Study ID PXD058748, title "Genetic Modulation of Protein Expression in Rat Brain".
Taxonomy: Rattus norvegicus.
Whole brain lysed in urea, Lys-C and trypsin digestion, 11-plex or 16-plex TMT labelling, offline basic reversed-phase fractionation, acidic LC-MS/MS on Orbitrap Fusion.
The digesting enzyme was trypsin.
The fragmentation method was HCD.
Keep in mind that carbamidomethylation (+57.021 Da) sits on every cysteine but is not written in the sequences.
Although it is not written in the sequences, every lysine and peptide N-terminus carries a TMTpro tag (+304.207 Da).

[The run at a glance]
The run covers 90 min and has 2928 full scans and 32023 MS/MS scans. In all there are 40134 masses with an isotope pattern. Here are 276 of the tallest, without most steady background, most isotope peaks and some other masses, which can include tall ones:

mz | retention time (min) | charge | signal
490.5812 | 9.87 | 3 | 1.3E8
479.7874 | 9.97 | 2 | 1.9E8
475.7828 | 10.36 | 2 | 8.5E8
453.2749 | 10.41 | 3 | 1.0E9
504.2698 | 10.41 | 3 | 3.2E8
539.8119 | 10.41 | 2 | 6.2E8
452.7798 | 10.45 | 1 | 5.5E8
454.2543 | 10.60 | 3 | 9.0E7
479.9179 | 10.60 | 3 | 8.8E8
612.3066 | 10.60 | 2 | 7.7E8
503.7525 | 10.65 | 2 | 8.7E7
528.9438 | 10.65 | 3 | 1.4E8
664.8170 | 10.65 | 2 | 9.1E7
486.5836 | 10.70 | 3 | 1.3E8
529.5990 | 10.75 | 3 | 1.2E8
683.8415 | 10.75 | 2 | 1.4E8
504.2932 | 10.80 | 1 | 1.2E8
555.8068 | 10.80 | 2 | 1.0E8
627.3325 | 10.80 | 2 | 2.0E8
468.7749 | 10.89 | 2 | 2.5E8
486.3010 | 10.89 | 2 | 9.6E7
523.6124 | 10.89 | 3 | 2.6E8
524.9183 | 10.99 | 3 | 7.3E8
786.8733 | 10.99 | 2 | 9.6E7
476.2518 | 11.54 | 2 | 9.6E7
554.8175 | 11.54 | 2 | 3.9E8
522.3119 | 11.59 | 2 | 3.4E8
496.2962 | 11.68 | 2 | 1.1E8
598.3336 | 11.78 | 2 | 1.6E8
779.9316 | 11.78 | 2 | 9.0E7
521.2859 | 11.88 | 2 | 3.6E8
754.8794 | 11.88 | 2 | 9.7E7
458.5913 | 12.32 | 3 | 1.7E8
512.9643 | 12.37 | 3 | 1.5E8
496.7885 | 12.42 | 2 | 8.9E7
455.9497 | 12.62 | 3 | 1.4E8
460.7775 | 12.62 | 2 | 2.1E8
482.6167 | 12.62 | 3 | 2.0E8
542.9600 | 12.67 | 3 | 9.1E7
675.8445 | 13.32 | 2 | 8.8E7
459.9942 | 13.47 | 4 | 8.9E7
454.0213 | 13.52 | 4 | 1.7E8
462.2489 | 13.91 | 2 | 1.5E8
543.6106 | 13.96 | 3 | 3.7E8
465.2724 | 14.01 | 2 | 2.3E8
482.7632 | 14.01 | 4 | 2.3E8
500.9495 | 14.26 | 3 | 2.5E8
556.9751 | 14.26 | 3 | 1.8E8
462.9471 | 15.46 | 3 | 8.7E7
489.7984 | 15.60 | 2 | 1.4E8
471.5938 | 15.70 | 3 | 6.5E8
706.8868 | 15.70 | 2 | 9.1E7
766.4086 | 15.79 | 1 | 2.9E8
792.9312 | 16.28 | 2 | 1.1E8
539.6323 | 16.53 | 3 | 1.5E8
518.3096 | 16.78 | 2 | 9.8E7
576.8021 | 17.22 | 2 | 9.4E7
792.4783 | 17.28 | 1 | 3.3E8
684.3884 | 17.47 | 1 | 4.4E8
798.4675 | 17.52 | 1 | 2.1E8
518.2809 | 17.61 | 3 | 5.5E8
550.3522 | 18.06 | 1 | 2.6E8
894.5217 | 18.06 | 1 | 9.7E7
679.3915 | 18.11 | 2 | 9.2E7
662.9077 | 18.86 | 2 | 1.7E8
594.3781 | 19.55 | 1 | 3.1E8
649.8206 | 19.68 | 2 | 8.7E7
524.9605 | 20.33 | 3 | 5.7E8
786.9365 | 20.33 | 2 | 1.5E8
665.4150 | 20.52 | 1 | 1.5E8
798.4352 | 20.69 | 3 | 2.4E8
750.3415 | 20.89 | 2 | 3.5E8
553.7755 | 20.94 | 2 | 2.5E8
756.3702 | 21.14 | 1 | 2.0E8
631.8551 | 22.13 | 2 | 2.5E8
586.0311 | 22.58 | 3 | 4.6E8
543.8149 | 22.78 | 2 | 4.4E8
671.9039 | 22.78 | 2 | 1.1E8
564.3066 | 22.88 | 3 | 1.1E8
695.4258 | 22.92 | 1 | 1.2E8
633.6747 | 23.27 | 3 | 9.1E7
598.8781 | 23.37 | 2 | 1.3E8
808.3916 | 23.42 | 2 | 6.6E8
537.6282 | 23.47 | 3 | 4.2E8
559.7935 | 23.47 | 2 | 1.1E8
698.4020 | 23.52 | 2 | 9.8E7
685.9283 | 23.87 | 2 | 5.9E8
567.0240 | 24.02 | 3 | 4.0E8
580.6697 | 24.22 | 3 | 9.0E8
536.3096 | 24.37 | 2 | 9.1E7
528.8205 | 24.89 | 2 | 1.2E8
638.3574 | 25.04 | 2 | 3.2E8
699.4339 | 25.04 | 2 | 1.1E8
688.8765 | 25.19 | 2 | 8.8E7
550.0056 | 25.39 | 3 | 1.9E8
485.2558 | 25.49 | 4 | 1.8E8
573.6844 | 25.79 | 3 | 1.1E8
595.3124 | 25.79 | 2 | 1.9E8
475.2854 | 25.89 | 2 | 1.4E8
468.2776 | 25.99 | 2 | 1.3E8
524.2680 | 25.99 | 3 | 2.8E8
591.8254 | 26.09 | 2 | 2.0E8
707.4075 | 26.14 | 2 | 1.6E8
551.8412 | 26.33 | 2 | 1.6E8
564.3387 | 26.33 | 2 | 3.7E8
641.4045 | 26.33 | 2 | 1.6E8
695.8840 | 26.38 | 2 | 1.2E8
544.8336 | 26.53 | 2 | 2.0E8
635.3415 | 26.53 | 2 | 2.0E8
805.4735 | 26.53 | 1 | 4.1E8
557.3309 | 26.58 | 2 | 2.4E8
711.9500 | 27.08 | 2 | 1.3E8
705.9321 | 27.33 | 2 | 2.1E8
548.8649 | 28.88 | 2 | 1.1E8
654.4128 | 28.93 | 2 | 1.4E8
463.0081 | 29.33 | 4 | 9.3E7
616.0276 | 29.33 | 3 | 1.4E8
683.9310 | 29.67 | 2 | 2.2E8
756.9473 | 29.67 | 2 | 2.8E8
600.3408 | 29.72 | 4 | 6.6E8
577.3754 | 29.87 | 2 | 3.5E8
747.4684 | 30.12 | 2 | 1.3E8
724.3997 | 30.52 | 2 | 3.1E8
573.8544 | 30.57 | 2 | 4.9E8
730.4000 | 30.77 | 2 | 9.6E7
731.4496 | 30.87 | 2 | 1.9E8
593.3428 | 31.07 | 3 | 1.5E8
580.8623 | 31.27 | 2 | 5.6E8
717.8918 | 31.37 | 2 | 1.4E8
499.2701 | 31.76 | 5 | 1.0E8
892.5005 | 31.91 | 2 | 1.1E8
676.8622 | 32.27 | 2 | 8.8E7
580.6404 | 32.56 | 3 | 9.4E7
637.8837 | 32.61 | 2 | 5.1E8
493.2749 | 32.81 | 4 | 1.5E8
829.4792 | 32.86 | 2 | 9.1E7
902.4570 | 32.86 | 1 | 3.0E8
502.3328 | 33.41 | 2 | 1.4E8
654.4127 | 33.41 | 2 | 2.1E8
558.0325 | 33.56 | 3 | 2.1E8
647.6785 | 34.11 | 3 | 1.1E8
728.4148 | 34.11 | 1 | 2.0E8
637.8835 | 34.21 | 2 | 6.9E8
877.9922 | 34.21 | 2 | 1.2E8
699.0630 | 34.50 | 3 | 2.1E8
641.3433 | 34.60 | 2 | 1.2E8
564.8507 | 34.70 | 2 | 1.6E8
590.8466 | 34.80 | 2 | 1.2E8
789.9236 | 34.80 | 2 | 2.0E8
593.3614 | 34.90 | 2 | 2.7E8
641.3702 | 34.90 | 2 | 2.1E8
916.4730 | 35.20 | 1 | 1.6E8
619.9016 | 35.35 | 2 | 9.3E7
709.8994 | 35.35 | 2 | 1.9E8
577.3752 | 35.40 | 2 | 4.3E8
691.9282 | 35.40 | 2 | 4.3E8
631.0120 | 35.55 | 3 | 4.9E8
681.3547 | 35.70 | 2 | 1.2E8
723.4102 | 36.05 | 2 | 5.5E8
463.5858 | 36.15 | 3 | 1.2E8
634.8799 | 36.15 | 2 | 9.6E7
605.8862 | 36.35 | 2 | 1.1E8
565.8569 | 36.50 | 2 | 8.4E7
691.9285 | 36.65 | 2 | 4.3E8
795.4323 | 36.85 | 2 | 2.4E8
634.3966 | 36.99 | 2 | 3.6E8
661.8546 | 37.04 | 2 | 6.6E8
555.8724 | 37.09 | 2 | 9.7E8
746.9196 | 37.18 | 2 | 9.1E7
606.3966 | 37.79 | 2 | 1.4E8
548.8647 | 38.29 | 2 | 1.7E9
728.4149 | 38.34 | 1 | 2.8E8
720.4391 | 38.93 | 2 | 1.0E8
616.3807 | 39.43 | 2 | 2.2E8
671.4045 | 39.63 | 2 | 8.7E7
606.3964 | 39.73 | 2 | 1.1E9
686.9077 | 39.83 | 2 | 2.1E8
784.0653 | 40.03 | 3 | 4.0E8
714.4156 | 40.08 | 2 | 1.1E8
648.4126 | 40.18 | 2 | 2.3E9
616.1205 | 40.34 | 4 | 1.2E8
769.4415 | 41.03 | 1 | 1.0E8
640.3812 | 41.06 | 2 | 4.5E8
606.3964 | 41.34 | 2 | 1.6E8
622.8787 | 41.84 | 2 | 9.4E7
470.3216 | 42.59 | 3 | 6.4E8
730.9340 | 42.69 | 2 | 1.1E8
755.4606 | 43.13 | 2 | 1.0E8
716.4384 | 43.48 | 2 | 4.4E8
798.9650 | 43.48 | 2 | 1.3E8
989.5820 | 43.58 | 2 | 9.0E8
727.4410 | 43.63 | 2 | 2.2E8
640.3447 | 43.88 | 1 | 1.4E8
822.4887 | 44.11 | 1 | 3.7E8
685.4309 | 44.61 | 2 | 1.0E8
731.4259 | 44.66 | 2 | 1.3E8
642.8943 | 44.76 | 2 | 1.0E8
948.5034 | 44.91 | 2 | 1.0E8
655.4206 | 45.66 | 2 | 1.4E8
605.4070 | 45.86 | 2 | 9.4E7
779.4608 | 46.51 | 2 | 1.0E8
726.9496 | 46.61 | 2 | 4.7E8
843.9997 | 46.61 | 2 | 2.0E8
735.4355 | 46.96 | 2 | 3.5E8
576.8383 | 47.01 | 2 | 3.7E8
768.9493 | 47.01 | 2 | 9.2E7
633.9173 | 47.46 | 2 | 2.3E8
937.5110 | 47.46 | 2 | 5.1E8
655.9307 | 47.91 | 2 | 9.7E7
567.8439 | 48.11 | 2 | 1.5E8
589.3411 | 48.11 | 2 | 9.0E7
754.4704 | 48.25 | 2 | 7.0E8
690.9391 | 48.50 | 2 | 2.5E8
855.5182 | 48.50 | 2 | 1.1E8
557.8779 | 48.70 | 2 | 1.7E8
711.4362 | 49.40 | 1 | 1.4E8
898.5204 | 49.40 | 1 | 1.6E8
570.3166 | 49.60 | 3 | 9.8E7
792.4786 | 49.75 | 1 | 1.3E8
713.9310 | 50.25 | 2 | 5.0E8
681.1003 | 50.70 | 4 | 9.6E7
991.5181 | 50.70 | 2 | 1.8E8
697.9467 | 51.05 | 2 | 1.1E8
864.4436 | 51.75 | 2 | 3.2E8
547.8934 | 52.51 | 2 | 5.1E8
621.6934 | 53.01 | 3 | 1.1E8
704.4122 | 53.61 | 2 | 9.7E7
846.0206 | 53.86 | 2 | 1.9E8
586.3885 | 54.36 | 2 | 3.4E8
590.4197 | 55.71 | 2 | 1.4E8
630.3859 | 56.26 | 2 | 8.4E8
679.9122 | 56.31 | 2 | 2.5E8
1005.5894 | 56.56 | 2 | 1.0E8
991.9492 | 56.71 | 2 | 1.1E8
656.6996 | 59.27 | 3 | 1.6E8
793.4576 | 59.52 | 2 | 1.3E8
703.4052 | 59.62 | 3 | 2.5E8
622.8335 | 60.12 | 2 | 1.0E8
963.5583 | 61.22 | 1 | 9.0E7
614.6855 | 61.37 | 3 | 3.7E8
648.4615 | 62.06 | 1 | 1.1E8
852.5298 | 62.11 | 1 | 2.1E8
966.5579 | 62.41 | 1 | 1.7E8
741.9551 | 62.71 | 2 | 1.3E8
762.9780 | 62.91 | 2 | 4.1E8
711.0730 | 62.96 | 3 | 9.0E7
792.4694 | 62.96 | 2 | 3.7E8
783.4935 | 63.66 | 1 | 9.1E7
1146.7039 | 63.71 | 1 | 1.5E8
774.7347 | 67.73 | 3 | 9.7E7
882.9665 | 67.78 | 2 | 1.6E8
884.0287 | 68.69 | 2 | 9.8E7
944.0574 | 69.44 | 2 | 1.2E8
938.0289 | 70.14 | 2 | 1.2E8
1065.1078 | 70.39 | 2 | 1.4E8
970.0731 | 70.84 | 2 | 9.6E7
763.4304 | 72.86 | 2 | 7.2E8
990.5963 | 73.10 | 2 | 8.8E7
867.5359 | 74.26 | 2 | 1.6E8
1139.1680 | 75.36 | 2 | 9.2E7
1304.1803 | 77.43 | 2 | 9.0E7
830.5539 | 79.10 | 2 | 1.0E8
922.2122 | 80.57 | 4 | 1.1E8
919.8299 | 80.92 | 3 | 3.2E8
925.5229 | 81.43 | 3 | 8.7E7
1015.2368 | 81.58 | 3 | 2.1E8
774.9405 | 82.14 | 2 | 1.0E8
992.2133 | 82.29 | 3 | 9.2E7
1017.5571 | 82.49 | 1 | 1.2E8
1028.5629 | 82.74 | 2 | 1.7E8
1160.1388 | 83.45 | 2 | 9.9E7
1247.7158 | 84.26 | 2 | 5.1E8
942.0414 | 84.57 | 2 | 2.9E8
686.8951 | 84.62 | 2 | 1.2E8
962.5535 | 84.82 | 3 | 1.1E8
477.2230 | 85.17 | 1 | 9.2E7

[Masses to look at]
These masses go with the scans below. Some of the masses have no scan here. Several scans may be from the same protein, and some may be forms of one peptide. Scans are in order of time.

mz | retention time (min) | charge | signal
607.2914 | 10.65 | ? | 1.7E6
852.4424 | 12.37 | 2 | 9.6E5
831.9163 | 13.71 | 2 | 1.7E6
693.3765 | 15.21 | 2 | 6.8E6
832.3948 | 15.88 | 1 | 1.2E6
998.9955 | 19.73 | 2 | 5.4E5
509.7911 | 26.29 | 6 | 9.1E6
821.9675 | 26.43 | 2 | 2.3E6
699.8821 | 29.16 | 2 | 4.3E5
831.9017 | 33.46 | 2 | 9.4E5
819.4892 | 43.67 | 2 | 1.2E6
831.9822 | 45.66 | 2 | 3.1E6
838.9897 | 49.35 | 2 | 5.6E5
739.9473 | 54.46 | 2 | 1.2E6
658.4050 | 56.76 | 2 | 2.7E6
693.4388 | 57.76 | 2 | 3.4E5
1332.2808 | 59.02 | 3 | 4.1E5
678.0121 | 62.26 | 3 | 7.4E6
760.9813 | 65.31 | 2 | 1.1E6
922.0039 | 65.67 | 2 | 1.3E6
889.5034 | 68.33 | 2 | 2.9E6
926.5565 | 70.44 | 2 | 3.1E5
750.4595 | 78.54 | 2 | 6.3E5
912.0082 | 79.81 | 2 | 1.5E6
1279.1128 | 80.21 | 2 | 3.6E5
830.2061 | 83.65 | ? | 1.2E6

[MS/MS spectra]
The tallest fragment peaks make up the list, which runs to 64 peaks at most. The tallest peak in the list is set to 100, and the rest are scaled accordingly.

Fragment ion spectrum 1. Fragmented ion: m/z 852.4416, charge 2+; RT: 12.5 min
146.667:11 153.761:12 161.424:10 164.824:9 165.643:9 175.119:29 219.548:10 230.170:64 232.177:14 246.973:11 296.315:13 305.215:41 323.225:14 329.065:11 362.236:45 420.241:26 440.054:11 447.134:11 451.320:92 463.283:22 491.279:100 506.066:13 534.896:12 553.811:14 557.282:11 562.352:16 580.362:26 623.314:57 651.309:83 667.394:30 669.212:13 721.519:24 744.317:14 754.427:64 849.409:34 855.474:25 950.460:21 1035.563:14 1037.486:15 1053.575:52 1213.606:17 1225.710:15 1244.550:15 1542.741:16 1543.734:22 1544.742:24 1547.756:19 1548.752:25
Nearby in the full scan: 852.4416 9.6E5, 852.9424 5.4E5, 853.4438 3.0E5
Assignments: 451.320 y_1 +K, 580.362 y_2 +E, 667.394 y_3 +S, 754.427 y_4 +S, 855.474 y_5 +T, 1053.575 y_7 +PT, 1213.606 y_8 +C, 362.236 b_1 +G, 491.279 b_2 +E, 651.309 b_3 +C, 849.409 b_5 +PT, 950.460 b_6 +T, 1037.486 b_7 +S, 562.352 y_2-H2O, 1035.563 y_7-H2O, 463.283 a_2, 623.314 a_3, 305.215 intact tag
Suggested sequence: GECPTTSSEK
Confidence in the match: 0.99
Source protein: Opioid growth factor receptor-like protein 1 (Ogfrl1, Q4KLH3)

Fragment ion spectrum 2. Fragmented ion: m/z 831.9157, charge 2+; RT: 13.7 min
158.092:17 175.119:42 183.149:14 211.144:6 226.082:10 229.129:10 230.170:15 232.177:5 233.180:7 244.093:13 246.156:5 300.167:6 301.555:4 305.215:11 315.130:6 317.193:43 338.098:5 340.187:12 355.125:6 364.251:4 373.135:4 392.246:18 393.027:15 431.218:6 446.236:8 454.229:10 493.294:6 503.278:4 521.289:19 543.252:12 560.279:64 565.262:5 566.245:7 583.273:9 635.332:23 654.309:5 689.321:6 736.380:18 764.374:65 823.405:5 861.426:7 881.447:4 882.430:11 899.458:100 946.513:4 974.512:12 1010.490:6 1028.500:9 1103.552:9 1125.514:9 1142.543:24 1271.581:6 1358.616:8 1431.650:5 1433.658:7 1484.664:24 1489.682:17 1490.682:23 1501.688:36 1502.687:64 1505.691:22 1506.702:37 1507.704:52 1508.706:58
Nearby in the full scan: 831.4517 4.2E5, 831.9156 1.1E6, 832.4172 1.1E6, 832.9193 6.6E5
Assignments: 175.119 y_1 +R, 246.156 y_2 +A, 317.193 y_3 +A, 446.236 y_4 +E, 560.279 y_5 +N, 689.321 y_6 +E, 899.458 y_8 +PI, 1028.500 y_9 +E, 1142.543 y_10 +N, 1271.581 y_11 +E, 392.246 b_1 +S, 521.289 b_2 +E, 635.332 b_3 +N, 764.374 b_4 +E, 861.426 b_5 +P, 974.512 b_6 +I, 1103.552 b_7 +E, 158.092 y_1-NH3, 229.129 y_2-NH3, 300.167 y_3-NH3, 543.252 y_5-NH3, 881.447 y_8-H2O, 882.430 y_8-NH3, 1010.490 y_9-H2O, 1125.514 y_10-NH3, 503.278 b_2-H2O, 364.251 a_1, 493.294 a_2, 736.380 a_4, 946.513 a_6, 823.405 prec-NH3^2, 183.149 internal-PI-CO, 211.144 internal-PI, 226.082 internal-EN-H2O, 244.093 internal-EN, 315.130 internal-NEA, 340.187 internal-EPI, 355.125 internal-ENE-H2O, 373.135 internal-ENE, 454.229 internal-NEPI, 583.273 internal-PIENE, 654.309 internal-PIENEA, 305.215 intact tag
Suggested sequence: SENEPIENEAAR
Confidence in the match: 0.99
Source protein: Succinate--CoA ligase [GDP-forming] subunit beta, mitochondrial (Suclg2, A0A8I6AHY6)

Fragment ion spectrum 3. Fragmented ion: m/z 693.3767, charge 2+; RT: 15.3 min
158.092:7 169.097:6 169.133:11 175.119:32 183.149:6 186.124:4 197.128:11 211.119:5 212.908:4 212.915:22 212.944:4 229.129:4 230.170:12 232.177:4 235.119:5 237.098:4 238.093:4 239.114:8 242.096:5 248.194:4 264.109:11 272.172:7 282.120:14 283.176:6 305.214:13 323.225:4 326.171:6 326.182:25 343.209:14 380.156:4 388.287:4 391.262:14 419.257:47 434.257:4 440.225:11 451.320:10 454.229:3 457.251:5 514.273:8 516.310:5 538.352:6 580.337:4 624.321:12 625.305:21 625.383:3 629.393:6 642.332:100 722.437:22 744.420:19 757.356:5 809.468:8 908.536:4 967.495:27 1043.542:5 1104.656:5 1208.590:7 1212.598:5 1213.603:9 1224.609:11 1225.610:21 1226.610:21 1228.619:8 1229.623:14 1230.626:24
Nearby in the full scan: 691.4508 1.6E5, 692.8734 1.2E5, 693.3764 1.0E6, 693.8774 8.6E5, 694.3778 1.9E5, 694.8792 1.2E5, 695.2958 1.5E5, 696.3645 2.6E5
Assignments: 175.119 y_1 +R, 343.209 y_3 +PA, 457.251 y_4 +N, 514.273 y_5 +G, 642.332 y_6 +Q, 757.356 y_7 +D, 967.495 y_9 +PI, 419.257 b_1 +N, 516.310 b_2 +P, 629.393 b_3 +I, 744.420 b_4 +D, 1043.542 b_7 +QGN, 158.092 y_1-NH3, 229.129 y_2-NH3, 326.182 y_3-NH3, 440.225 y_4-NH3, 625.305 y_6-NH3, 391.262 a_1, 169.097 internal-PA, 326.171 internal-PID, 454.229 internal-PIDQ, 305.214 intact tag
Suggested sequence: NPIDQGNPAR
Confidence in the match: 0.99
Source protein: Protein cornichon homolog 2 (Cnih2, Q5BJU5)

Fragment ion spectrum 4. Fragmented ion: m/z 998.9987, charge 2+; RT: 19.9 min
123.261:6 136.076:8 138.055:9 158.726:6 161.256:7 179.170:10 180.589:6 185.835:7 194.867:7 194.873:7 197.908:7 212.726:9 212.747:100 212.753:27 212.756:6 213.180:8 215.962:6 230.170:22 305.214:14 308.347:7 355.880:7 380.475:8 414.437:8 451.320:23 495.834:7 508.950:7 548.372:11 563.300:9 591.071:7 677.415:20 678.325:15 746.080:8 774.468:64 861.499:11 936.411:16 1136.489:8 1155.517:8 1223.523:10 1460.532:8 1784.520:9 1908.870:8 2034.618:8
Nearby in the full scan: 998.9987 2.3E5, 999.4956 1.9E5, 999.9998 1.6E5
Assignments: 451.320 y_1 +K, 677.415 y_3 +PE, 774.468 y_4 +P, 861.499 y_5 +S, 563.300 b_2 +EE, 678.325 b_3 +D, 936.411 b_5 +EE, 1136.489 b_7 +AE, 1223.523 b_8 +S, 305.214 intact tag
Suggested sequence: EEDEEAESPPEK
Confidence in the match: 0.99
Source protein: Nuclear ubiquitous casein and cyclin-dependent kinase substrate 1 (Nucks1, Q9EPJ0)

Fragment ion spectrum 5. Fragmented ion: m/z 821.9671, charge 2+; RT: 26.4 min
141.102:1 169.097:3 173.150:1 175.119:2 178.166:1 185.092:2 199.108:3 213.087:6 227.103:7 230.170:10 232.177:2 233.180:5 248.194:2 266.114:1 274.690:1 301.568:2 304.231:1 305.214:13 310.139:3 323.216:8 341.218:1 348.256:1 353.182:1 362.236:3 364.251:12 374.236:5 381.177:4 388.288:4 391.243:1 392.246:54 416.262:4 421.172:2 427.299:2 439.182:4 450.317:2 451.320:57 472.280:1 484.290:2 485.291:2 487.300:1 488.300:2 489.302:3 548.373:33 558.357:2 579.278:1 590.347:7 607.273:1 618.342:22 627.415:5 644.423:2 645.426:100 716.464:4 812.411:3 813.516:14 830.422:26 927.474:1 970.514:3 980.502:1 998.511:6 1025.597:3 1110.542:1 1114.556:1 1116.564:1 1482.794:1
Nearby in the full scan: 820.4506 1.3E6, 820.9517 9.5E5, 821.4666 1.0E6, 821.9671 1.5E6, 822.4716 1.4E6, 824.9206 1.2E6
Assignments: 451.320 y_1 +K, 548.373 y_2 +P, 645.426 y_3 +P, 716.464 y_4 +A, 813.516 y_5 +P, 1025.597 y_7 +PD, 392.246 b_1 +S, 489.302 b_2 +P, 618.342 b_3 +E, 830.422 b_5 +PD, 927.474 b_6 +P, 998.511 b_7 +A, 627.415 y_3-H2O, 812.411 b_5-H2O, 980.502 b_7-H2O, 364.251 a_1, 590.347 a_3, 970.514 a_7, 141.102 internal-PA-CO, 169.097 internal-PA, 185.092 internal-PD-CO, 199.108 internal-PE-CO, 213.087 internal-PD, 227.103 internal-PE, 310.139 internal-PDP, 381.177 internal-PDPA, 439.182 internal-PEPD, 607.273 internal-PEPDPA, 305.214 intact tag
Suggested sequence: SPEPDPAPPK
Confidence in the match: 0.99
Source protein: Centrosomal protein 170B (Cep170b, D4A1G8)

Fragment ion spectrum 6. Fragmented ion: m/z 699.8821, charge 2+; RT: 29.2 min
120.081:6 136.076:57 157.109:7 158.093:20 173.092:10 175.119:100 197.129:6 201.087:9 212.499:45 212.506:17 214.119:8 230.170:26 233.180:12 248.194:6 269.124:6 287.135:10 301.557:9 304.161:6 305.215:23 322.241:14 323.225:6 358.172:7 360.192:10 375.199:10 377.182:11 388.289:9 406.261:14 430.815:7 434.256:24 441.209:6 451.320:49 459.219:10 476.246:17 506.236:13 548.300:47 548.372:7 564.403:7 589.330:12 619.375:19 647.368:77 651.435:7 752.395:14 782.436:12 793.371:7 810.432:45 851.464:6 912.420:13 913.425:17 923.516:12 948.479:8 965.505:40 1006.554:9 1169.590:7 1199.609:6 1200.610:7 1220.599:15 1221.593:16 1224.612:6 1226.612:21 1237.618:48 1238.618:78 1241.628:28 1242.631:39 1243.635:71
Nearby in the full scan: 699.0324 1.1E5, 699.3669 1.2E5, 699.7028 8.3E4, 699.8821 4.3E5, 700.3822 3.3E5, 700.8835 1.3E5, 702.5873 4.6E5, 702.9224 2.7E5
Assignments: 175.119 y_1 +R, 304.161 y_2 +E, 375.199 y_3 +A, 476.246 y_4 +T, 589.330 y_5 +L, 752.395 y_6 +Y, 851.464 y_7 +V, 965.505 y_8 +N, 434.256 b_1 +E, 548.300 b_2 +N, 647.368 b_3 +V, 810.432 b_4 +Y, 923.516 b_5 +L, 157.109 y_1-H2O, 158.093 y_1-NH3, 287.135 y_2-NH3, 358.172 y_3-NH3, 459.219 y_4-NH3, 948.479 y_8-NH3, 1006.554 b_6-H2O, 406.261 a_1, 619.375 a_3, 782.436 a_4, 173.092 internal-TA, 201.087 internal-AE, 214.119 internal-NV, 377.182 internal-NVY, 136.076 imm. Y, 305.215 intact tag
Suggested sequence: ENVYLTAER
Confidence in the match: 0.99
Source protein: Retinol dehydrogenase 10 (Rdh10, Q80ZF7)

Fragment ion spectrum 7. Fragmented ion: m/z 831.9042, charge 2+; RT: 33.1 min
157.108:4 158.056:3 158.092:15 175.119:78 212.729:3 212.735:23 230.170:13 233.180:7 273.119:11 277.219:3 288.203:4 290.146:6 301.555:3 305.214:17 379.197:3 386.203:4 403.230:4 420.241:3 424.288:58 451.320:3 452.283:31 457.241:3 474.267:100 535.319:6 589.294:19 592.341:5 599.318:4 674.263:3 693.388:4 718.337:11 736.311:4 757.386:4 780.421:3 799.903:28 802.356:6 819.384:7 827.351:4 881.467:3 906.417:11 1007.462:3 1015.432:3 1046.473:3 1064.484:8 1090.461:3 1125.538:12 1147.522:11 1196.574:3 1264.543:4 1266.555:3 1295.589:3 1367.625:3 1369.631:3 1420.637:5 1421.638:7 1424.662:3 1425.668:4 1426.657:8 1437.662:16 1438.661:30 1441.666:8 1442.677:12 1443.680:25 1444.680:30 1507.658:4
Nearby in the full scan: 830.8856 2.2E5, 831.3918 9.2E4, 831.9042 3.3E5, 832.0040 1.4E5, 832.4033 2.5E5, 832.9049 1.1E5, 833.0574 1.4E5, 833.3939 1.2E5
Assignments: 175.119 y_1 +R, 290.146 y_2 +D, 403.230 y_3 +L, 474.267 y_4 +A, 589.294 y_5 +D, 718.337 y_6 +E, 819.384 y_7 +T, 906.417 y_8 +S, 1007.462 y_9 +T, 1064.484 y_10 +G, 452.283 b_1 +F, 599.318 b_2 +M(ox), 757.386 b_4 +GT, 157.108 y_1-H2O, 158.092 y_1-NH3, 273.119 y_2-NH3, 386.203 y_3-NH3, 457.241 y_4-NH3, 802.356 y_7-NH3, 1046.473 y_10-H2O, 1147.522 y_11-CH4SO, 535.319 b_2-CH4SO, 592.341 b_3-CH4SO, 693.388 b_4-CH4SO, 780.421 b_5-CH4SO, 881.467 b_6-CH4SO, 1125.538 b_8-CH4SO, 1196.574 b_9-CH4SO, 424.288 a_1, 799.903 prec-CH4SO^2, 305.214 intact tag
Suggested sequence: FM(ox)GTSTEDALDR
Confidence in the match: 0.99
Source protein: Sodium/hydrogen exchanger 6 (Slc9a6, D3ZJ86)

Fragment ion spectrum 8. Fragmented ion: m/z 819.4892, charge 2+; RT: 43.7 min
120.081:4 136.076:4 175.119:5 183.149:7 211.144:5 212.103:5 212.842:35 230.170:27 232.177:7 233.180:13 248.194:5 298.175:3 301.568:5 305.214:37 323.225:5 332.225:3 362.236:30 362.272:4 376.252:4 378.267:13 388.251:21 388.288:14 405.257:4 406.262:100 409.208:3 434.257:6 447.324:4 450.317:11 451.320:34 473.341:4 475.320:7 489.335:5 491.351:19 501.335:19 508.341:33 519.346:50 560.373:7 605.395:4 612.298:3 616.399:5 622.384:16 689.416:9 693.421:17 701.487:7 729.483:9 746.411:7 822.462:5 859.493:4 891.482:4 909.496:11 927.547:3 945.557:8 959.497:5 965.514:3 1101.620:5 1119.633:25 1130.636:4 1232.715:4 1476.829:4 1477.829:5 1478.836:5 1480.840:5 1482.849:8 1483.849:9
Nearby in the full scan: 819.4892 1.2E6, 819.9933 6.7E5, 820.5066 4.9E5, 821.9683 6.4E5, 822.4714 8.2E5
Assignments: 451.320 y_1 +K, 508.341 y_2 +G, 622.384 y_3 +N, 693.421 y_4 +A, 822.462 y_5 +E, 909.496 y_6 +S, 1119.633 y_8 +PL, 1232.715 y_9 +L, 406.262 b_1 +T, 519.346 b_2 +L, 616.399 b_3 +P, 729.483 b_4 +L, 945.557 b_6 +SE, 1130.636 b_8 +AN, 891.482 y_6-H2O, 1101.620 y_8-H2O, 501.335 b_2-H2O, 927.547 b_6-H2O, 378.267 a_1, 491.351 a_2, 701.487 a_4, 183.149 internal-LP-CO, 211.144 internal-LP, 298.175 internal-PLS, 612.298 internal-PLSEAN, 305.214 intact tag
Suggested sequence: TLPLSEANGK
Confidence in the match: 0.99
Source protein: Interleukin-6 receptor subunit beta (Il6st, P40190)

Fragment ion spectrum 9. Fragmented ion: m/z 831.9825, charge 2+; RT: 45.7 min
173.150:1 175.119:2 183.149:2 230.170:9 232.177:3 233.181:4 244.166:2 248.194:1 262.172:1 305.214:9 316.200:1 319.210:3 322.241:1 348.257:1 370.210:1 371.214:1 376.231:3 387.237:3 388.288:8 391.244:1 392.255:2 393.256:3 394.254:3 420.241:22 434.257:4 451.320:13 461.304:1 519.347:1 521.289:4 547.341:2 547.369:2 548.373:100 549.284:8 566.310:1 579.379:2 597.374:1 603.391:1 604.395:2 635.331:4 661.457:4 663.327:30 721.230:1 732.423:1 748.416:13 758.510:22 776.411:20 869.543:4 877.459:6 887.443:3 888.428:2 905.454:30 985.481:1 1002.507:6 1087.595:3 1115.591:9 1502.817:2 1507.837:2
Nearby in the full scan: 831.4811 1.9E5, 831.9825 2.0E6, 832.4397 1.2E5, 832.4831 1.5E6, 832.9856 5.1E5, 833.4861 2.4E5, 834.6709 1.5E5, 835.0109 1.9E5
Assignments: 451.320 y_1 +K, 548.373 y_2 +P, 661.457 y_3 +L, 758.510 y_4 +P, 420.241 b_1 +D, 549.284 b_2 +E, 663.327 b_3 +N, 776.411 b_4 +L, 905.454 b_5 +E, 1002.507 b_6 +P, 1115.591 b_7 +L, 869.543 y_5-H2O, 887.443 b_5-H2O, 888.428 b_5-NH3, 985.481 b_6-NH3, 521.289 a_2, 635.331 a_3, 748.416 a_4, 877.459 a_5, 1087.595 a_7, 305.214 intact tag
Suggested sequence: DENLEPLPK
Confidence in the match: 0.99
Source protein: Membrane-associated guanylate kinase, WW and PDZ domain-containing protein 3 (Magi3, Q9JK71)

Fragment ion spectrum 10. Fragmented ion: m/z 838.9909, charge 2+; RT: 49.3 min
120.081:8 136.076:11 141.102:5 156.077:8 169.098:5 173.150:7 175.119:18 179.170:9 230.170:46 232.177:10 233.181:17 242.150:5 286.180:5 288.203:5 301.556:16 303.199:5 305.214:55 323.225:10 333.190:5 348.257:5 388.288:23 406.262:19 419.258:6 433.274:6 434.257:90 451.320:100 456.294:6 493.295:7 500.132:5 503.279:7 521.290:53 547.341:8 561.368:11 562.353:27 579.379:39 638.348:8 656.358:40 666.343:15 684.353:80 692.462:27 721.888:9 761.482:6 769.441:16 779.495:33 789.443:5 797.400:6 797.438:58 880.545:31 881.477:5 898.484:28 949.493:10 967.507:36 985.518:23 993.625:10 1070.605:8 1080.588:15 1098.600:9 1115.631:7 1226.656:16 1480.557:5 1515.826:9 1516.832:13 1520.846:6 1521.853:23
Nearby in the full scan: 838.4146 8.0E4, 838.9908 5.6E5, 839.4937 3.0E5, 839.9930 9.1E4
Assignments: 451.320 y_1 +K, 579.379 y_2 +Q, 692.462 y_3 +L, 779.495 y_4 +S, 880.545 y_5 +T, 993.625 y_6 +I, 434.257 b_1 +E, 521.290 b_2 +S, 684.353 b_3 +Y, 797.438 b_4 +I, 898.484 b_5 +T, 985.518 b_6 +S, 1098.600 b_7 +L, 1226.656 b_8 +Q, 561.368 y_2-H2O, 562.353 y_2-NH3, 761.482 y_4-H2O, 503.279 b_2-H2O, 666.343 b_3-H2O, 967.507 b_6-H2O, 1080.588 b_7-H2O, 406.262 a_1, 493.295 a_2, 656.358 a_3, 769.441 a_4, 1070.605 a_7, 242.150 internal-LQ, 136.076 imm. Y, 305.214 intact tag
Suggested sequence: ESYITSLQK
Confidence in the match: 0.99
Source protein: A-kinase anchoring protein 9 (Akap9, A0A0G2K548)

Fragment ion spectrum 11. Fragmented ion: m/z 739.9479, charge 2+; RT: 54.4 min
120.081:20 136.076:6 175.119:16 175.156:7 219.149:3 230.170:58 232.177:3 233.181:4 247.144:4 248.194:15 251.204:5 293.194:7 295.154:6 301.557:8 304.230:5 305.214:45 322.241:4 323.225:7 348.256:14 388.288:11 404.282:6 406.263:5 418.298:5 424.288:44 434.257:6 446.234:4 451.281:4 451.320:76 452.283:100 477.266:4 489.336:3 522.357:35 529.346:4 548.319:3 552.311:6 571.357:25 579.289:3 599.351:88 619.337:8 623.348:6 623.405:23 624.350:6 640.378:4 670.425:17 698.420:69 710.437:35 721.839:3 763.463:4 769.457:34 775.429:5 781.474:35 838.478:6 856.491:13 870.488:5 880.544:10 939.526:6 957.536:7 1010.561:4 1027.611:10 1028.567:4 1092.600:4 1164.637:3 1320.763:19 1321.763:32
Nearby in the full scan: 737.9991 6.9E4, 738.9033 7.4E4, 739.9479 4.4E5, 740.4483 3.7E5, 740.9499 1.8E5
Assignments: 451.320 y_1 +K, 522.357 y_2 +A, 623.405 y_3 +T, 710.437 y_4 +S, 781.474 y_5 +A, 880.544 y_6 +V, 1027.611 y_7 +F, 452.283 b_1 +F, 599.351 b_2 +F, 698.420 b_3 +V, 769.457 b_4 +A, 856.491 b_5 +S, 957.536 b_6 +T, 1028.567 b_7 +A, 763.463 y_5-H2O, 838.478 b_5-H2O, 939.526 b_6-H2O, 1010.561 b_7-H2O, 424.288 a_1, 571.357 a_2, 670.425 a_3, 219.149 internal-FV-CO, 247.144 internal-FV, 120.081 imm. F, 305.214 intact tag
Suggested sequence: FFVASTAK
Confidence in the match: 0.99
Source protein: Succinate--CoA ligase [GDP-forming] subunit beta, mitochondrial (Suclg2, A0A8I6AHY6)

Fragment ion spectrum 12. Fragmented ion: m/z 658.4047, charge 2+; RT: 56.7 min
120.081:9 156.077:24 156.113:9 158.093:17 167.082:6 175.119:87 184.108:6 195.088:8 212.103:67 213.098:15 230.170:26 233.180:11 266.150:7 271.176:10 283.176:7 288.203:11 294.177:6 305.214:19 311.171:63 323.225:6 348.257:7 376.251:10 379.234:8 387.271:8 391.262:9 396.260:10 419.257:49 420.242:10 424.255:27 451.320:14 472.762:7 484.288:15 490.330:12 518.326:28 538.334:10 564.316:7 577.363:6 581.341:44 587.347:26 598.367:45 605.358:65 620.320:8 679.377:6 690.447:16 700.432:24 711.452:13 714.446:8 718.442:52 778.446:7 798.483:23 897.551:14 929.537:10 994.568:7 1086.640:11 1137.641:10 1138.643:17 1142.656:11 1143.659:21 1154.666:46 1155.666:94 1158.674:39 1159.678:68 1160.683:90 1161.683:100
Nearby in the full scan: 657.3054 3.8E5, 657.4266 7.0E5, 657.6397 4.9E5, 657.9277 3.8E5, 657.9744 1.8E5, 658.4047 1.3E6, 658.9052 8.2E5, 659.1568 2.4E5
Assignments: 175.119 y_1 +R, 288.203 y_2 +L, 387.271 y_3 +V, 598.367 y_5 +PN, 711.452 y_6 +I, 798.483 y_7 +S, 897.551 y_8 +V, 419.257 b_1 +N, 518.326 b_2 +V, 605.358 b_3 +S, 718.442 b_4 +I, 929.537 b_6 +PN, 158.093 y_1-NH3, 271.176 y_2-NH3, 484.288 y_4-NH3, 581.341 y_5-NH3, 587.347 b_3-H2O, 700.432 b_4-H2O, 391.262 a_1, 490.330 a_2, 577.363 a_3, 690.447 a_4, 311.171 internal-PNV, 424.255 internal-IPNV, 305.214 intact tag
Suggested sequence: NVSIPNVLR
Confidence in the match: 0.99
Source protein: N-acyl-phosphatidylethanolamine-hydrolyzing phospholipase D (Napepld, Q769K2)

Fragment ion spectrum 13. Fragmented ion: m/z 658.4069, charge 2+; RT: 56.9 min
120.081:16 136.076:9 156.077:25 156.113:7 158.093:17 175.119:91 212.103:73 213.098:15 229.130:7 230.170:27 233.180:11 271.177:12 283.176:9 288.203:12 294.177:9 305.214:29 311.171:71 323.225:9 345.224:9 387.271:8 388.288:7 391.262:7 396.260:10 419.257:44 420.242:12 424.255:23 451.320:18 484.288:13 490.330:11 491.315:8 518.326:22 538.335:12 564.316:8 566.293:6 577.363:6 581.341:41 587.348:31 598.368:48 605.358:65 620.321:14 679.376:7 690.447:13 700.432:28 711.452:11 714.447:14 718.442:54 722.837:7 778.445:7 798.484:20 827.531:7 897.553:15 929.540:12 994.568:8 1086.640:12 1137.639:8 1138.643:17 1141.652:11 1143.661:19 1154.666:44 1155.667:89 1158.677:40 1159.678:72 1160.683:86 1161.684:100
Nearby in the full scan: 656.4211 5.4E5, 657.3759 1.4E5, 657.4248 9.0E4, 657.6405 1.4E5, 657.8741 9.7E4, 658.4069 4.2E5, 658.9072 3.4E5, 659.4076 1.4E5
The same precursor as scan 12 and at about the same time. Shared peaks include that scan's b_6, y_1, y_2, y_3, y_5, y_6, y_7 and y_8.
Assignments: 175.119 y_1 +R, 288.203 y_2 +L, 387.271 y_3 +V, 598.368 y_5 +PN, 711.452 y_6 +I, 798.484 y_7 +S, 897.553 y_8 +V, 419.257 b_1 +N, 518.326 b_2 +V, 605.358 b_3 +S, 718.442 b_4 +I, 929.540 b_6 +PN, 158.093 y_1-NH3, 271.177 y_2-NH3, 484.288 y_4-NH3, 581.341 y_5-NH3, 587.348 b_3-H2O, 700.432 b_4-H2O, 391.262 a_1, 490.330 a_2, 577.363 a_3, 690.447 a_4, 311.171 internal-PNV, 424.255 internal-IPNV, 305.214 intact tag
Suggested sequence: NVSIPNVLR
Confidence in the match: 0.99
Source protein: N-acyl-phosphatidylethanolamine-hydrolyzing phospholipase D (Napepld, Q769K2)

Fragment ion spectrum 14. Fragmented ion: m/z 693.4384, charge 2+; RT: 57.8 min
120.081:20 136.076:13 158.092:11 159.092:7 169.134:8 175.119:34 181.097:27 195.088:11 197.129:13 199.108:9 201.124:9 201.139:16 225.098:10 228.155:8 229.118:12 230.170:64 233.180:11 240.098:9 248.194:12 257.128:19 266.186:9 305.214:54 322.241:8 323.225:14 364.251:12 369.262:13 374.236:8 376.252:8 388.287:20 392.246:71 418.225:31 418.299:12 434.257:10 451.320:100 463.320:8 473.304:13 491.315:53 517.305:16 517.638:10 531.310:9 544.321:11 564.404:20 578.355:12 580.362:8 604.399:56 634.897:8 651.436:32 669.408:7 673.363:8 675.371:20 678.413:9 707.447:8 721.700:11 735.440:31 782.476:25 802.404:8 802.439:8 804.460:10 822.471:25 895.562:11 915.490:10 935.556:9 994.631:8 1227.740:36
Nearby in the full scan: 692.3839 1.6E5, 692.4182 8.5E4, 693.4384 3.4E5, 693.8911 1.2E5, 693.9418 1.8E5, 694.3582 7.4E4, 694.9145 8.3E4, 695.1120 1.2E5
Assignments: 451.320 y_1 +K, 564.404 y_2 +L, 651.436 y_3 +S, 782.476 y_4 +M, 895.562 y_5 +L, 994.631 y_6 +V, 392.246 b_1 +S, 491.315 b_2 +V, 604.399 b_3 +L, 735.440 b_4 +M, 822.471 b_5 +S, 935.556 b_6 +L, 473.304 b_2-H2O, 804.460 b_5-H2O, 364.251 a_1, 463.320 a_2, 707.447 a_4, 201.124 internal-SL, 305.214 intact tag
Suggested sequence: SVLMSLK
Confidence in the match: 0.99
Source protein: Clathrin light chain B (Cltb, P08082)

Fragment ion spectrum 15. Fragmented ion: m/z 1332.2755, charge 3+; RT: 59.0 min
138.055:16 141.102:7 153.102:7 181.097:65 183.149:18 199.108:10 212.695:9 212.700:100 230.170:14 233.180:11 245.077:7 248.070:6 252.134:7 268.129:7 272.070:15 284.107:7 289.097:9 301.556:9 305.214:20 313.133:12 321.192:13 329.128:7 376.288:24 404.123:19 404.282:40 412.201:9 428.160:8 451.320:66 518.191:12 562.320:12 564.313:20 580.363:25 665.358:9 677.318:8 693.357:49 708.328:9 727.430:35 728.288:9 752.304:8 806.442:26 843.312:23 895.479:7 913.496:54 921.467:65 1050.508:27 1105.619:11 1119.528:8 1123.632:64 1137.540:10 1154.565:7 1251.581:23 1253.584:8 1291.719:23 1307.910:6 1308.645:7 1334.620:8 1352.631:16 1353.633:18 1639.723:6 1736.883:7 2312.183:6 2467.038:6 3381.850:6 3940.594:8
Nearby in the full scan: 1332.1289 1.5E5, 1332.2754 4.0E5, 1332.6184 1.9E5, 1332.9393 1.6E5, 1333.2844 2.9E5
Assignments: 451.320 y_1 +K, 580.363 y_2 +E, 727.430 y_3 +F, 913.496 y_5 +GE, 1123.632 y_7 +PI, 562.320 y_7^2, 1291.719 y_9 +PA, 1736.883 y_13, 404.282 b_1 +V, 564.313 b_2 +C, 693.357 b_3 +E, 806.442 b_4 +L, 921.467 b_5 +D, 1050.508 b_6 +E, 1137.540 b_7 +S, 1251.581 b_8 +N, 1352.631 b_9 +T, 895.479 y_5-H2O, 1105.619 y_7-H2O, 1119.528 b_7-H2O, 1334.620 b_9-H2O, 376.288 a_1, 665.358 a_3, 181.097 internal-TP-H2O, 199.108 internal-TP, 245.077 internal-DE, 248.070 internal-SC, 289.097 internal-CQ, 329.128 internal-CPA, 404.123 internal-CQD, 518.191 internal-CELD, 305.214 intact tag, 1353.633 b_9 isotope
Suggested sequence: VCELDESNTPM(ox)CVCQDPTSCPAPIGEFEK
Confidence in the match: 0.99
Source protein: SPARC (Sparc, P16975)

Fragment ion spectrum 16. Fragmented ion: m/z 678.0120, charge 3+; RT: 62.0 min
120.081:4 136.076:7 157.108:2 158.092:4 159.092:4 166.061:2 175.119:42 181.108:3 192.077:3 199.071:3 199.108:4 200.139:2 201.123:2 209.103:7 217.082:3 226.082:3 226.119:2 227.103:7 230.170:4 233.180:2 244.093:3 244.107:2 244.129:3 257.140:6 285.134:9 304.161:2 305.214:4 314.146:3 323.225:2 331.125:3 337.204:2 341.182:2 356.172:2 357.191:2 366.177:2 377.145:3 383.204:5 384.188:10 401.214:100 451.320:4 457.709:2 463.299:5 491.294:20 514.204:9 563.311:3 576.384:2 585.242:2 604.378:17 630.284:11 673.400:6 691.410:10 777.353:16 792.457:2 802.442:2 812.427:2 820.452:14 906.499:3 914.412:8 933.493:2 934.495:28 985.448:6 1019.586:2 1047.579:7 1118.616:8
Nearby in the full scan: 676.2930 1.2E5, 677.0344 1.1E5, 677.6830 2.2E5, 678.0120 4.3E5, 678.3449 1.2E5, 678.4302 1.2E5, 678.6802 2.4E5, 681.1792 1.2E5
Assignments: 175.119 y_1 +R, 304.161 y_2 +E, 401.214 y_3 +P, 630.284 y_6 +GGD, 777.353 y_7 +F, 914.412 y_8 +H, 457.709 y_8^2, 985.448 y_9 +A, 491.294 b_1 +W, 604.378 b_2 +L, 691.410 b_3 +S, 820.452 b_4 +E, 934.495 b_5 +N, 1047.579 b_6 +I, 1118.616 b_7 +A, 157.108 y_1-H2O, 158.092 y_1-NH3, 383.204 y_3-H2O, 384.188 y_3-NH3, 673.400 b_3-H2O, 802.442 b_4-H2O, 463.299 a_1, 576.384 a_2, 792.457 a_4, 906.499 a_5, 1019.586 a_6, 181.108 internal-AH-CO, 199.071 internal-SE-H2O, 199.108 internal-PE-CO, 201.123 internal-LS, 209.103 internal-AH, 217.082 internal-SE, 226.082 internal-EN-H2O, 227.103 internal-PE, 244.093 internal-EN, 257.140 internal-HF-CO, 285.134 internal-HF, 331.125 internal-SEN, 356.172 internal-AHF, 377.145 internal-FGGD, 120.081 imm. F, 159.092 imm. W, 305.214 intact tag
Suggested sequence: WLSENIAHFGGDPER
Confidence in the match: 0.99
Source protein: Neuroligin-2 (Nlgn2, Q62888)

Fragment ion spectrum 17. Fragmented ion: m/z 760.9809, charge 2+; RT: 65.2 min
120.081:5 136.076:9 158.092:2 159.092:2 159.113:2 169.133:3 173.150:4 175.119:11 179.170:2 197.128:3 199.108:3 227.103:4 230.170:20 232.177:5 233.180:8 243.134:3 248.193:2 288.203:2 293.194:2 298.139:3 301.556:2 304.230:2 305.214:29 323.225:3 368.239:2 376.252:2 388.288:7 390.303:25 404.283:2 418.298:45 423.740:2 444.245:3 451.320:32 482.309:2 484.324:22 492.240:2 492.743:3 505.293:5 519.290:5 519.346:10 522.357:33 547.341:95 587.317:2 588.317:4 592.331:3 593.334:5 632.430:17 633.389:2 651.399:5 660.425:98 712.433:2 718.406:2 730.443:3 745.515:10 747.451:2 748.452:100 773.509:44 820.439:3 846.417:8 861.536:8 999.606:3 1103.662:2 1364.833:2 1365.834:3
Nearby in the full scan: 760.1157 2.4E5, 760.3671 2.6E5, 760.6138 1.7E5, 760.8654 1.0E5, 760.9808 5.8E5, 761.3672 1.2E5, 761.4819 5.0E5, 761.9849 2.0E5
Assignments: 451.320 y_1 +K, 522.357 y_2 +A, 651.399 y_3 +E, 748.452 y_4 +P, 861.536 y_5 +I, 1103.662 y_7 +EL, 418.298 b_1 +L, 547.341 b_2 +E, 660.425 b_3 +L, 773.509 b_4 +I, 999.606 b_6 +PE, 633.389 y_3-H2O, 730.443 y_4-H2O, 390.303 a_1, 519.346 a_2, 632.430 a_3, 745.515 a_4, 199.108 internal-PE-CO, 227.103 internal-PE, 243.134 internal-EL, 298.139 internal-PEA, 305.214 intact tag
Suggested sequence: LELIPEAK
Confidence in the match: 0.99
Source protein: Volume-regulated anion channel subunit LRRC8D (Lrrc8d, Q5U308)

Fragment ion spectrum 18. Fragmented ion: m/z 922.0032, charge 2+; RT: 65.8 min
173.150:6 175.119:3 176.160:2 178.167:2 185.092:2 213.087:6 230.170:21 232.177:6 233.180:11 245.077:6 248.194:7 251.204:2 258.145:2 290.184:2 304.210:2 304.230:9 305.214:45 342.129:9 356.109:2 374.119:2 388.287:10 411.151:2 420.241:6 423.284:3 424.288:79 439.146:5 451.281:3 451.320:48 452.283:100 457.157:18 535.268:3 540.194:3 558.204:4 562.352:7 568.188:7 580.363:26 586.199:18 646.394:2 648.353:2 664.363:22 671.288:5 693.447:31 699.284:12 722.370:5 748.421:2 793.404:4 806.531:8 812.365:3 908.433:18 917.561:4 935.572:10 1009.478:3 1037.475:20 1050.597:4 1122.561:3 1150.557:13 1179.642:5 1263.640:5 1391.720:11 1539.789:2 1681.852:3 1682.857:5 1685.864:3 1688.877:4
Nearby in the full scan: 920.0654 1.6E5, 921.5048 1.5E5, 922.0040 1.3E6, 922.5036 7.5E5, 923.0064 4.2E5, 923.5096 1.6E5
Assignments: 451.320 y_1 +K, 580.363 y_2 +E, 693.447 y_3 +L, 806.531 y_4 +I, 935.572 y_5 +E, 1050.597 y_6 +D, 1179.642 y_7 +E, 1391.720 y_9 +PD, 452.283 b_1 +F, 664.363 b_3 +PD, 793.404 b_4 +E, 908.433 b_5 +D, 1037.475 b_6 +E, 1150.557 b_7 +I, 1263.640 b_8 +L, 562.352 y_2-H2O, 917.561 y_5-H2O, 424.288 a_1, 1009.478 a_6, 1122.561 a_7, 185.092 internal-PD-CO, 213.087 internal-PD, 245.077 internal-DE, 342.129 internal-PDE, 356.109 internal-EDE-H2O, 374.119 internal-EDE, 457.157 internal-PDED, 586.199 internal-PDEDE, 699.284 internal-PDEDEI, 305.214 intact tag
Suggested sequence: FPDEDEILEK
Confidence in the match: 0.99
Source protein: Eukaryotic translation initiation factor 2 subunit 2 (Eif2s2, A6KI11)

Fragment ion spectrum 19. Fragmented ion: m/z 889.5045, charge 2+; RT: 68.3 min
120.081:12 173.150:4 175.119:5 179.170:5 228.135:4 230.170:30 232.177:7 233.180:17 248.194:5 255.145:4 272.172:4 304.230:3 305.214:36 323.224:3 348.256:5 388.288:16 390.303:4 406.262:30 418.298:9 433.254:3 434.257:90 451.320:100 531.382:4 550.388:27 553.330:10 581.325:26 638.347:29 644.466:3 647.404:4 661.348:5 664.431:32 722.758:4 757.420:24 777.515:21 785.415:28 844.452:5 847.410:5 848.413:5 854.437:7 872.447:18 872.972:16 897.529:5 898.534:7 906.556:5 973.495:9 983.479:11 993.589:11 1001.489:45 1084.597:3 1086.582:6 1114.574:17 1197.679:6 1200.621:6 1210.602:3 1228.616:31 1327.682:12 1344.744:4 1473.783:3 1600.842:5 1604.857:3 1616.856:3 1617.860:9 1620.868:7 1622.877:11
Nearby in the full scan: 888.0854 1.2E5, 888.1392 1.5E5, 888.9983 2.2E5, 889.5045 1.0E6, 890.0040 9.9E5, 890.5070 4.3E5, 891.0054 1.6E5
Assignments: 451.320 y_1 +K, 550.388 y_2 +V, 664.431 y_3 +N, 777.515 y_4 +L, 906.556 y_5 +E, 993.589 y_6 +S, 1197.679 y_8 +GF, 1344.744 y_9 +F, 434.257 b_1 +E, 581.325 b_2 +F, 638.347 b_3 +G, 785.415 b_4 +F, 872.447 b_5 +S, 1001.489 b_6 +E, 1114.574 b_7 +L, 1228.616 b_8 +N, 1327.682 b_9 +V, 647.404 y_3-NH3, 854.437 b_5-H2O, 983.479 b_6-H2O, 1210.602 b_8-H2O, 406.262 a_1, 553.330 a_2, 757.420 a_4, 844.452 a_5, 973.495 a_6, 1086.582 a_7, 1200.621 a_8, 228.135 internal-LN, 120.081 imm. F, 305.214 intact tag
Suggested sequence: EFGFSELNVK
Confidence in the match: 0.99
Source protein: Cytoskeleton-associated protein 5 (Ckap5, A0A8I6ALB1)

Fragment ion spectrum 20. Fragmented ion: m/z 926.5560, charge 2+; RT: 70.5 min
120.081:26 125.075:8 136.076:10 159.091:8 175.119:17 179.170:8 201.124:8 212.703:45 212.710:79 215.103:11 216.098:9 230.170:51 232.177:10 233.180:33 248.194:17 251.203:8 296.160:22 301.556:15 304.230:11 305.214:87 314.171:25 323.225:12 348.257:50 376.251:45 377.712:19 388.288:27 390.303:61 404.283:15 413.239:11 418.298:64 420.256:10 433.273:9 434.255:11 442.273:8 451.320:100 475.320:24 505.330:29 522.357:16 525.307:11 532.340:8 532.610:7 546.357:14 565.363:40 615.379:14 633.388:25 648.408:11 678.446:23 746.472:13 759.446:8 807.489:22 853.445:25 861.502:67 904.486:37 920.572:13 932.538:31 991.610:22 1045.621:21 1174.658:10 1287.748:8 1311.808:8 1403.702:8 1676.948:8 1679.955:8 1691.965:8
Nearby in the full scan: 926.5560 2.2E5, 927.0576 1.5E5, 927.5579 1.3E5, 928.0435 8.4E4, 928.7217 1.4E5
Assignments: 451.320 y_1 +K, 565.363 y_2 +N, 678.446 y_3 +L, 807.489 y_4 +E, 920.572 y_5 +L, 991.610 y_6 +A, 418.298 b_1 +I, 505.330 b_2 +S, 633.388 b_3 +Q, 746.472 b_4 +L, 861.502 b_5 +D, 932.538 b_6 +A, 1045.621 b_7 +L, 1174.658 b_8 +E, 1287.748 b_9 +L, 615.379 b_3-H2O, 390.303 a_1, 296.160 internal-ALE-H2O, 314.171 internal-ALE, 413.239 internal-LDAL, 305.214 intact tag
Suggested sequence: ISQLDALELNK
Confidence in the match: 0.99
Source protein: Peroxisome biogenesis factor 2 (Pex2, P24392)

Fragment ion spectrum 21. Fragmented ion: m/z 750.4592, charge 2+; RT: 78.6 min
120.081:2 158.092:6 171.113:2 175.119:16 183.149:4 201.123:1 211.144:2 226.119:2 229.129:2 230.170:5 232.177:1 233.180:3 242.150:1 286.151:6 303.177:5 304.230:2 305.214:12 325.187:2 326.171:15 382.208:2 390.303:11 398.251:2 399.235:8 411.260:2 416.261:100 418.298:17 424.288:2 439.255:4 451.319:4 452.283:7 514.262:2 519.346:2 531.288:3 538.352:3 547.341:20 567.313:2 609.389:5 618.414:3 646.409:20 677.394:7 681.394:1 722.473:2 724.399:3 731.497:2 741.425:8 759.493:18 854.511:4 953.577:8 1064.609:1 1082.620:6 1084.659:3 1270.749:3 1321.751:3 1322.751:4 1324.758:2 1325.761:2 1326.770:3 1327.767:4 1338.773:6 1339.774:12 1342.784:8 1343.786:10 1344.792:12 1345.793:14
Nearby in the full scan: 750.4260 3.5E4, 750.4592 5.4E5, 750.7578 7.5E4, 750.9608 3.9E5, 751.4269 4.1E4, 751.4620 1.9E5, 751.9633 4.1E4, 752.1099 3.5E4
Assignments: 175.119 y_1 +R, 303.177 y_3 +GA, 416.261 y_4 +I, 531.288 y_5 +D, 741.425 y_7 +PI, 854.511 y_8 +L, 953.577 y_9 +V, 1082.620 y_10 +E, 418.298 b_1 +I, 547.341 b_2 +E, 646.409 b_3 +V, 759.493 b_4 +L, 1084.659 b_7 +PID, 158.092 y_1-NH3, 229.129 y_2-NH3, 286.151 y_3-NH3, 398.251 y_4-H2O, 399.235 y_4-NH3, 514.262 y_5-NH3, 724.399 y_7-NH3, 1064.609 y_10-H2O, 390.303 a_1, 519.346 a_2, 618.414 a_3, 731.497 a_4, 171.113 internal-IG, 183.149 internal-LP-CO, 211.144 internal-LP, 242.150 internal-IGA, 326.171 internal-PID, 439.255 internal-EVLP, 567.313 internal-PIDIGA, 305.214 intact tag
Suggested sequence: IEVLPIDIGAR
Confidence in the match: 0.99
Source protein: USP6 N-terminal-like protein (Usp6nl, A0A8I6AXD4)

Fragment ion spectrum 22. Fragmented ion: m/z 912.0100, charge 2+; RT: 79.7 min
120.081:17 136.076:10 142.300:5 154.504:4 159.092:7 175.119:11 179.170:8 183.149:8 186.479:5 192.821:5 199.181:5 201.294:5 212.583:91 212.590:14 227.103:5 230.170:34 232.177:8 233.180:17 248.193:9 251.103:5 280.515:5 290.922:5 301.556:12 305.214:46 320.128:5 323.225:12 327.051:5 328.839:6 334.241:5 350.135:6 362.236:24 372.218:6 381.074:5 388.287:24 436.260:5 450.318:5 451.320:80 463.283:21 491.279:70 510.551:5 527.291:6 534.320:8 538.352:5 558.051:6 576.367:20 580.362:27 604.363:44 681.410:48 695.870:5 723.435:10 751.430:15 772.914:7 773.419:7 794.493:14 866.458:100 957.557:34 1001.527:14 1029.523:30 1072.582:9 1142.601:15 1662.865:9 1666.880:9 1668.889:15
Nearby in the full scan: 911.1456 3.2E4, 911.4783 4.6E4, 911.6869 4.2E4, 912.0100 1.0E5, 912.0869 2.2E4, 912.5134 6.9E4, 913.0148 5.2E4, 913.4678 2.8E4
Assignments: 451.320 y_1 +K, 580.362 y_2 +E, 681.410 y_3 +T, 794.493 y_4 +L, 957.557 y_5 +Y, 1072.582 y_6 +D, 362.236 b_1 +G, 491.279 b_2 +E, 604.363 b_3 +L, 751.430 b_4 +F, 866.458 b_5 +D, 1029.523 b_6 +Y, 1142.601 b_7 +L, 334.241 a_1, 463.283 a_2, 576.367 a_3, 723.435 a_4, 1001.527 a_6, 120.081 imm. F, 136.076 imm. Y, 305.214 intact tag
Suggested sequence: GELFDYLTEK
Confidence in the match: 0.99
Source protein: Phosphorylase b kinase gamma catalytic chain, skeletal muscle/heart isoform (Phkg1, P13286) (or a close relative)

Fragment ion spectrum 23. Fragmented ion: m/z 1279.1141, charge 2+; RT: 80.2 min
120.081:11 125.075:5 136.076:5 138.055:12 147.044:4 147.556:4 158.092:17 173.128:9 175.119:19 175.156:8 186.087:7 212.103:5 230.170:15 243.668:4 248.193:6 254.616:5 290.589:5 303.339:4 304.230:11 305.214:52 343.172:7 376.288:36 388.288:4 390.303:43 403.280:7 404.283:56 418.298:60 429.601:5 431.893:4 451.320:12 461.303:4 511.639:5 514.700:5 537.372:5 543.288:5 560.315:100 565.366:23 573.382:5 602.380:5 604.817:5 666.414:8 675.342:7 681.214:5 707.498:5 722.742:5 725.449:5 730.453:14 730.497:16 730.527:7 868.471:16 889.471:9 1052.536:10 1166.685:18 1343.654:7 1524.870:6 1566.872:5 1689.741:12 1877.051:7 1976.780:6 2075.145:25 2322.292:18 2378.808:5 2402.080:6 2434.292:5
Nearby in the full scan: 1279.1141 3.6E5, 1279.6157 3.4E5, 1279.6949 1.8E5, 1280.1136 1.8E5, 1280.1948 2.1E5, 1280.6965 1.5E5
Assignments: 175.119 y_1 +R, 560.315 y_5, 675.342 y_6 +D, 889.471 y_8 +TL, 1052.536 y_9 +Y, 1343.654 y_12 +GSF, 1689.741 y_15 +GCE, 418.298 b_1 +L, 565.366 b_2 +F, 666.414 b_3 +T, 868.471 b_5 +SD, 158.092 y_1-NH3, 343.172 y_3-NH3, 543.288 y_5-NH3, 390.303 a_1, 537.372 a_2, 186.087 internal-NA, 120.081 imm. F, 136.076 imm. Y, 305.214 intact tag
Suggested sequence: LFTSDGCEGSFYTLDSLNAR
Confidence in the match: 0.99
Source protein: Huntingtin (Htt, P51111)

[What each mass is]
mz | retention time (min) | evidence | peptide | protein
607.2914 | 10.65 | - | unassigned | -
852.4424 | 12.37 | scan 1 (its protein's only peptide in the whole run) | GECPTTSSEK | Ogfrl1 (rests on one peptide)
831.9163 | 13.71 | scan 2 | SENEPIENEAAR | Suclg2
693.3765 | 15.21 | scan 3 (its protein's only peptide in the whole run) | NPIDQGNPAR | Cnih2 (rests on one peptide)
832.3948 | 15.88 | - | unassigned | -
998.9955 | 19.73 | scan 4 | EEDEEAESPPEK | Nucks1
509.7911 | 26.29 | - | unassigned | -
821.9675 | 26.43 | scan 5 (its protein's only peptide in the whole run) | SPEPDPAPPK | Cep170b (rests on one peptide)
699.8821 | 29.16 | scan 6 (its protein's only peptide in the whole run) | ENVYLTAER | Rdh10 (rests on one peptide)
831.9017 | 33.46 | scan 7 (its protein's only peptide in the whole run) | FM(ox)GTSTEDALDR | Slc9a6 (rests on one peptide)
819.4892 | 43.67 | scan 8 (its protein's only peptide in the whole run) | TLPLSEANGK | Il6st (rests on one peptide)
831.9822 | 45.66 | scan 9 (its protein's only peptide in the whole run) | DENLEPLPK | Magi3 (rests on one peptide)
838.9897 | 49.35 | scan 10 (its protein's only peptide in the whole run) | ESYITSLQK | Akap9 (rests on one peptide)
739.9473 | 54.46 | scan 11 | FFVASTAK | Suclg2
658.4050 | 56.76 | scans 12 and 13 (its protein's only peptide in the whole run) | NVSIPNVLR | Napepld (rests on one peptide)
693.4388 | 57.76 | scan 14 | SVLMSLK | Cltb
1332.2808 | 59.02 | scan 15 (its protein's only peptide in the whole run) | VCELDESNTPM(ox)CVCQDPTSCPAPIGEFEK | Sparc (rests on one peptide)
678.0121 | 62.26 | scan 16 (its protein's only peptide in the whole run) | WLSENIAHFGGDPER | Nlgn2 (rests on one peptide)
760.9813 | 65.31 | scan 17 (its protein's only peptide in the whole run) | LELIPEAK | Lrrc8d (rests on one peptide)
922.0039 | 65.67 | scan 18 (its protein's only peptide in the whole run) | FPDEDEILEK | Eif2s2 (rests on one peptide)
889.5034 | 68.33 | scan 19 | EFGFSELNVK | Ckap5
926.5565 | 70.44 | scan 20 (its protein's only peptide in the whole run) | ISQLDALELNK | Pex2 (rests on one peptide)
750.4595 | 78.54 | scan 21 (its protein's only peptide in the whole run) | IEVLPIDIGAR | Usp6nl (rests on one peptide)
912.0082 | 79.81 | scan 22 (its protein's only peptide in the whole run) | GELFDYLTEK | Phkg1 (or a close relative) (rests on one peptide)
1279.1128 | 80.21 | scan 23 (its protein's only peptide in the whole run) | LFTSDGCEGSFYTLDSLNAR | Htt (rests on one peptide)
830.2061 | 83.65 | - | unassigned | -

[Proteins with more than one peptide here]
- Scans 2 and 11: 2 peptides of Succinate--CoA ligase [GDP-forming] subunit beta, mitochondrial (Suclg2, A0A8I6AHY6). These scans cover residues 69-76 and 290-301 of its 442 residues.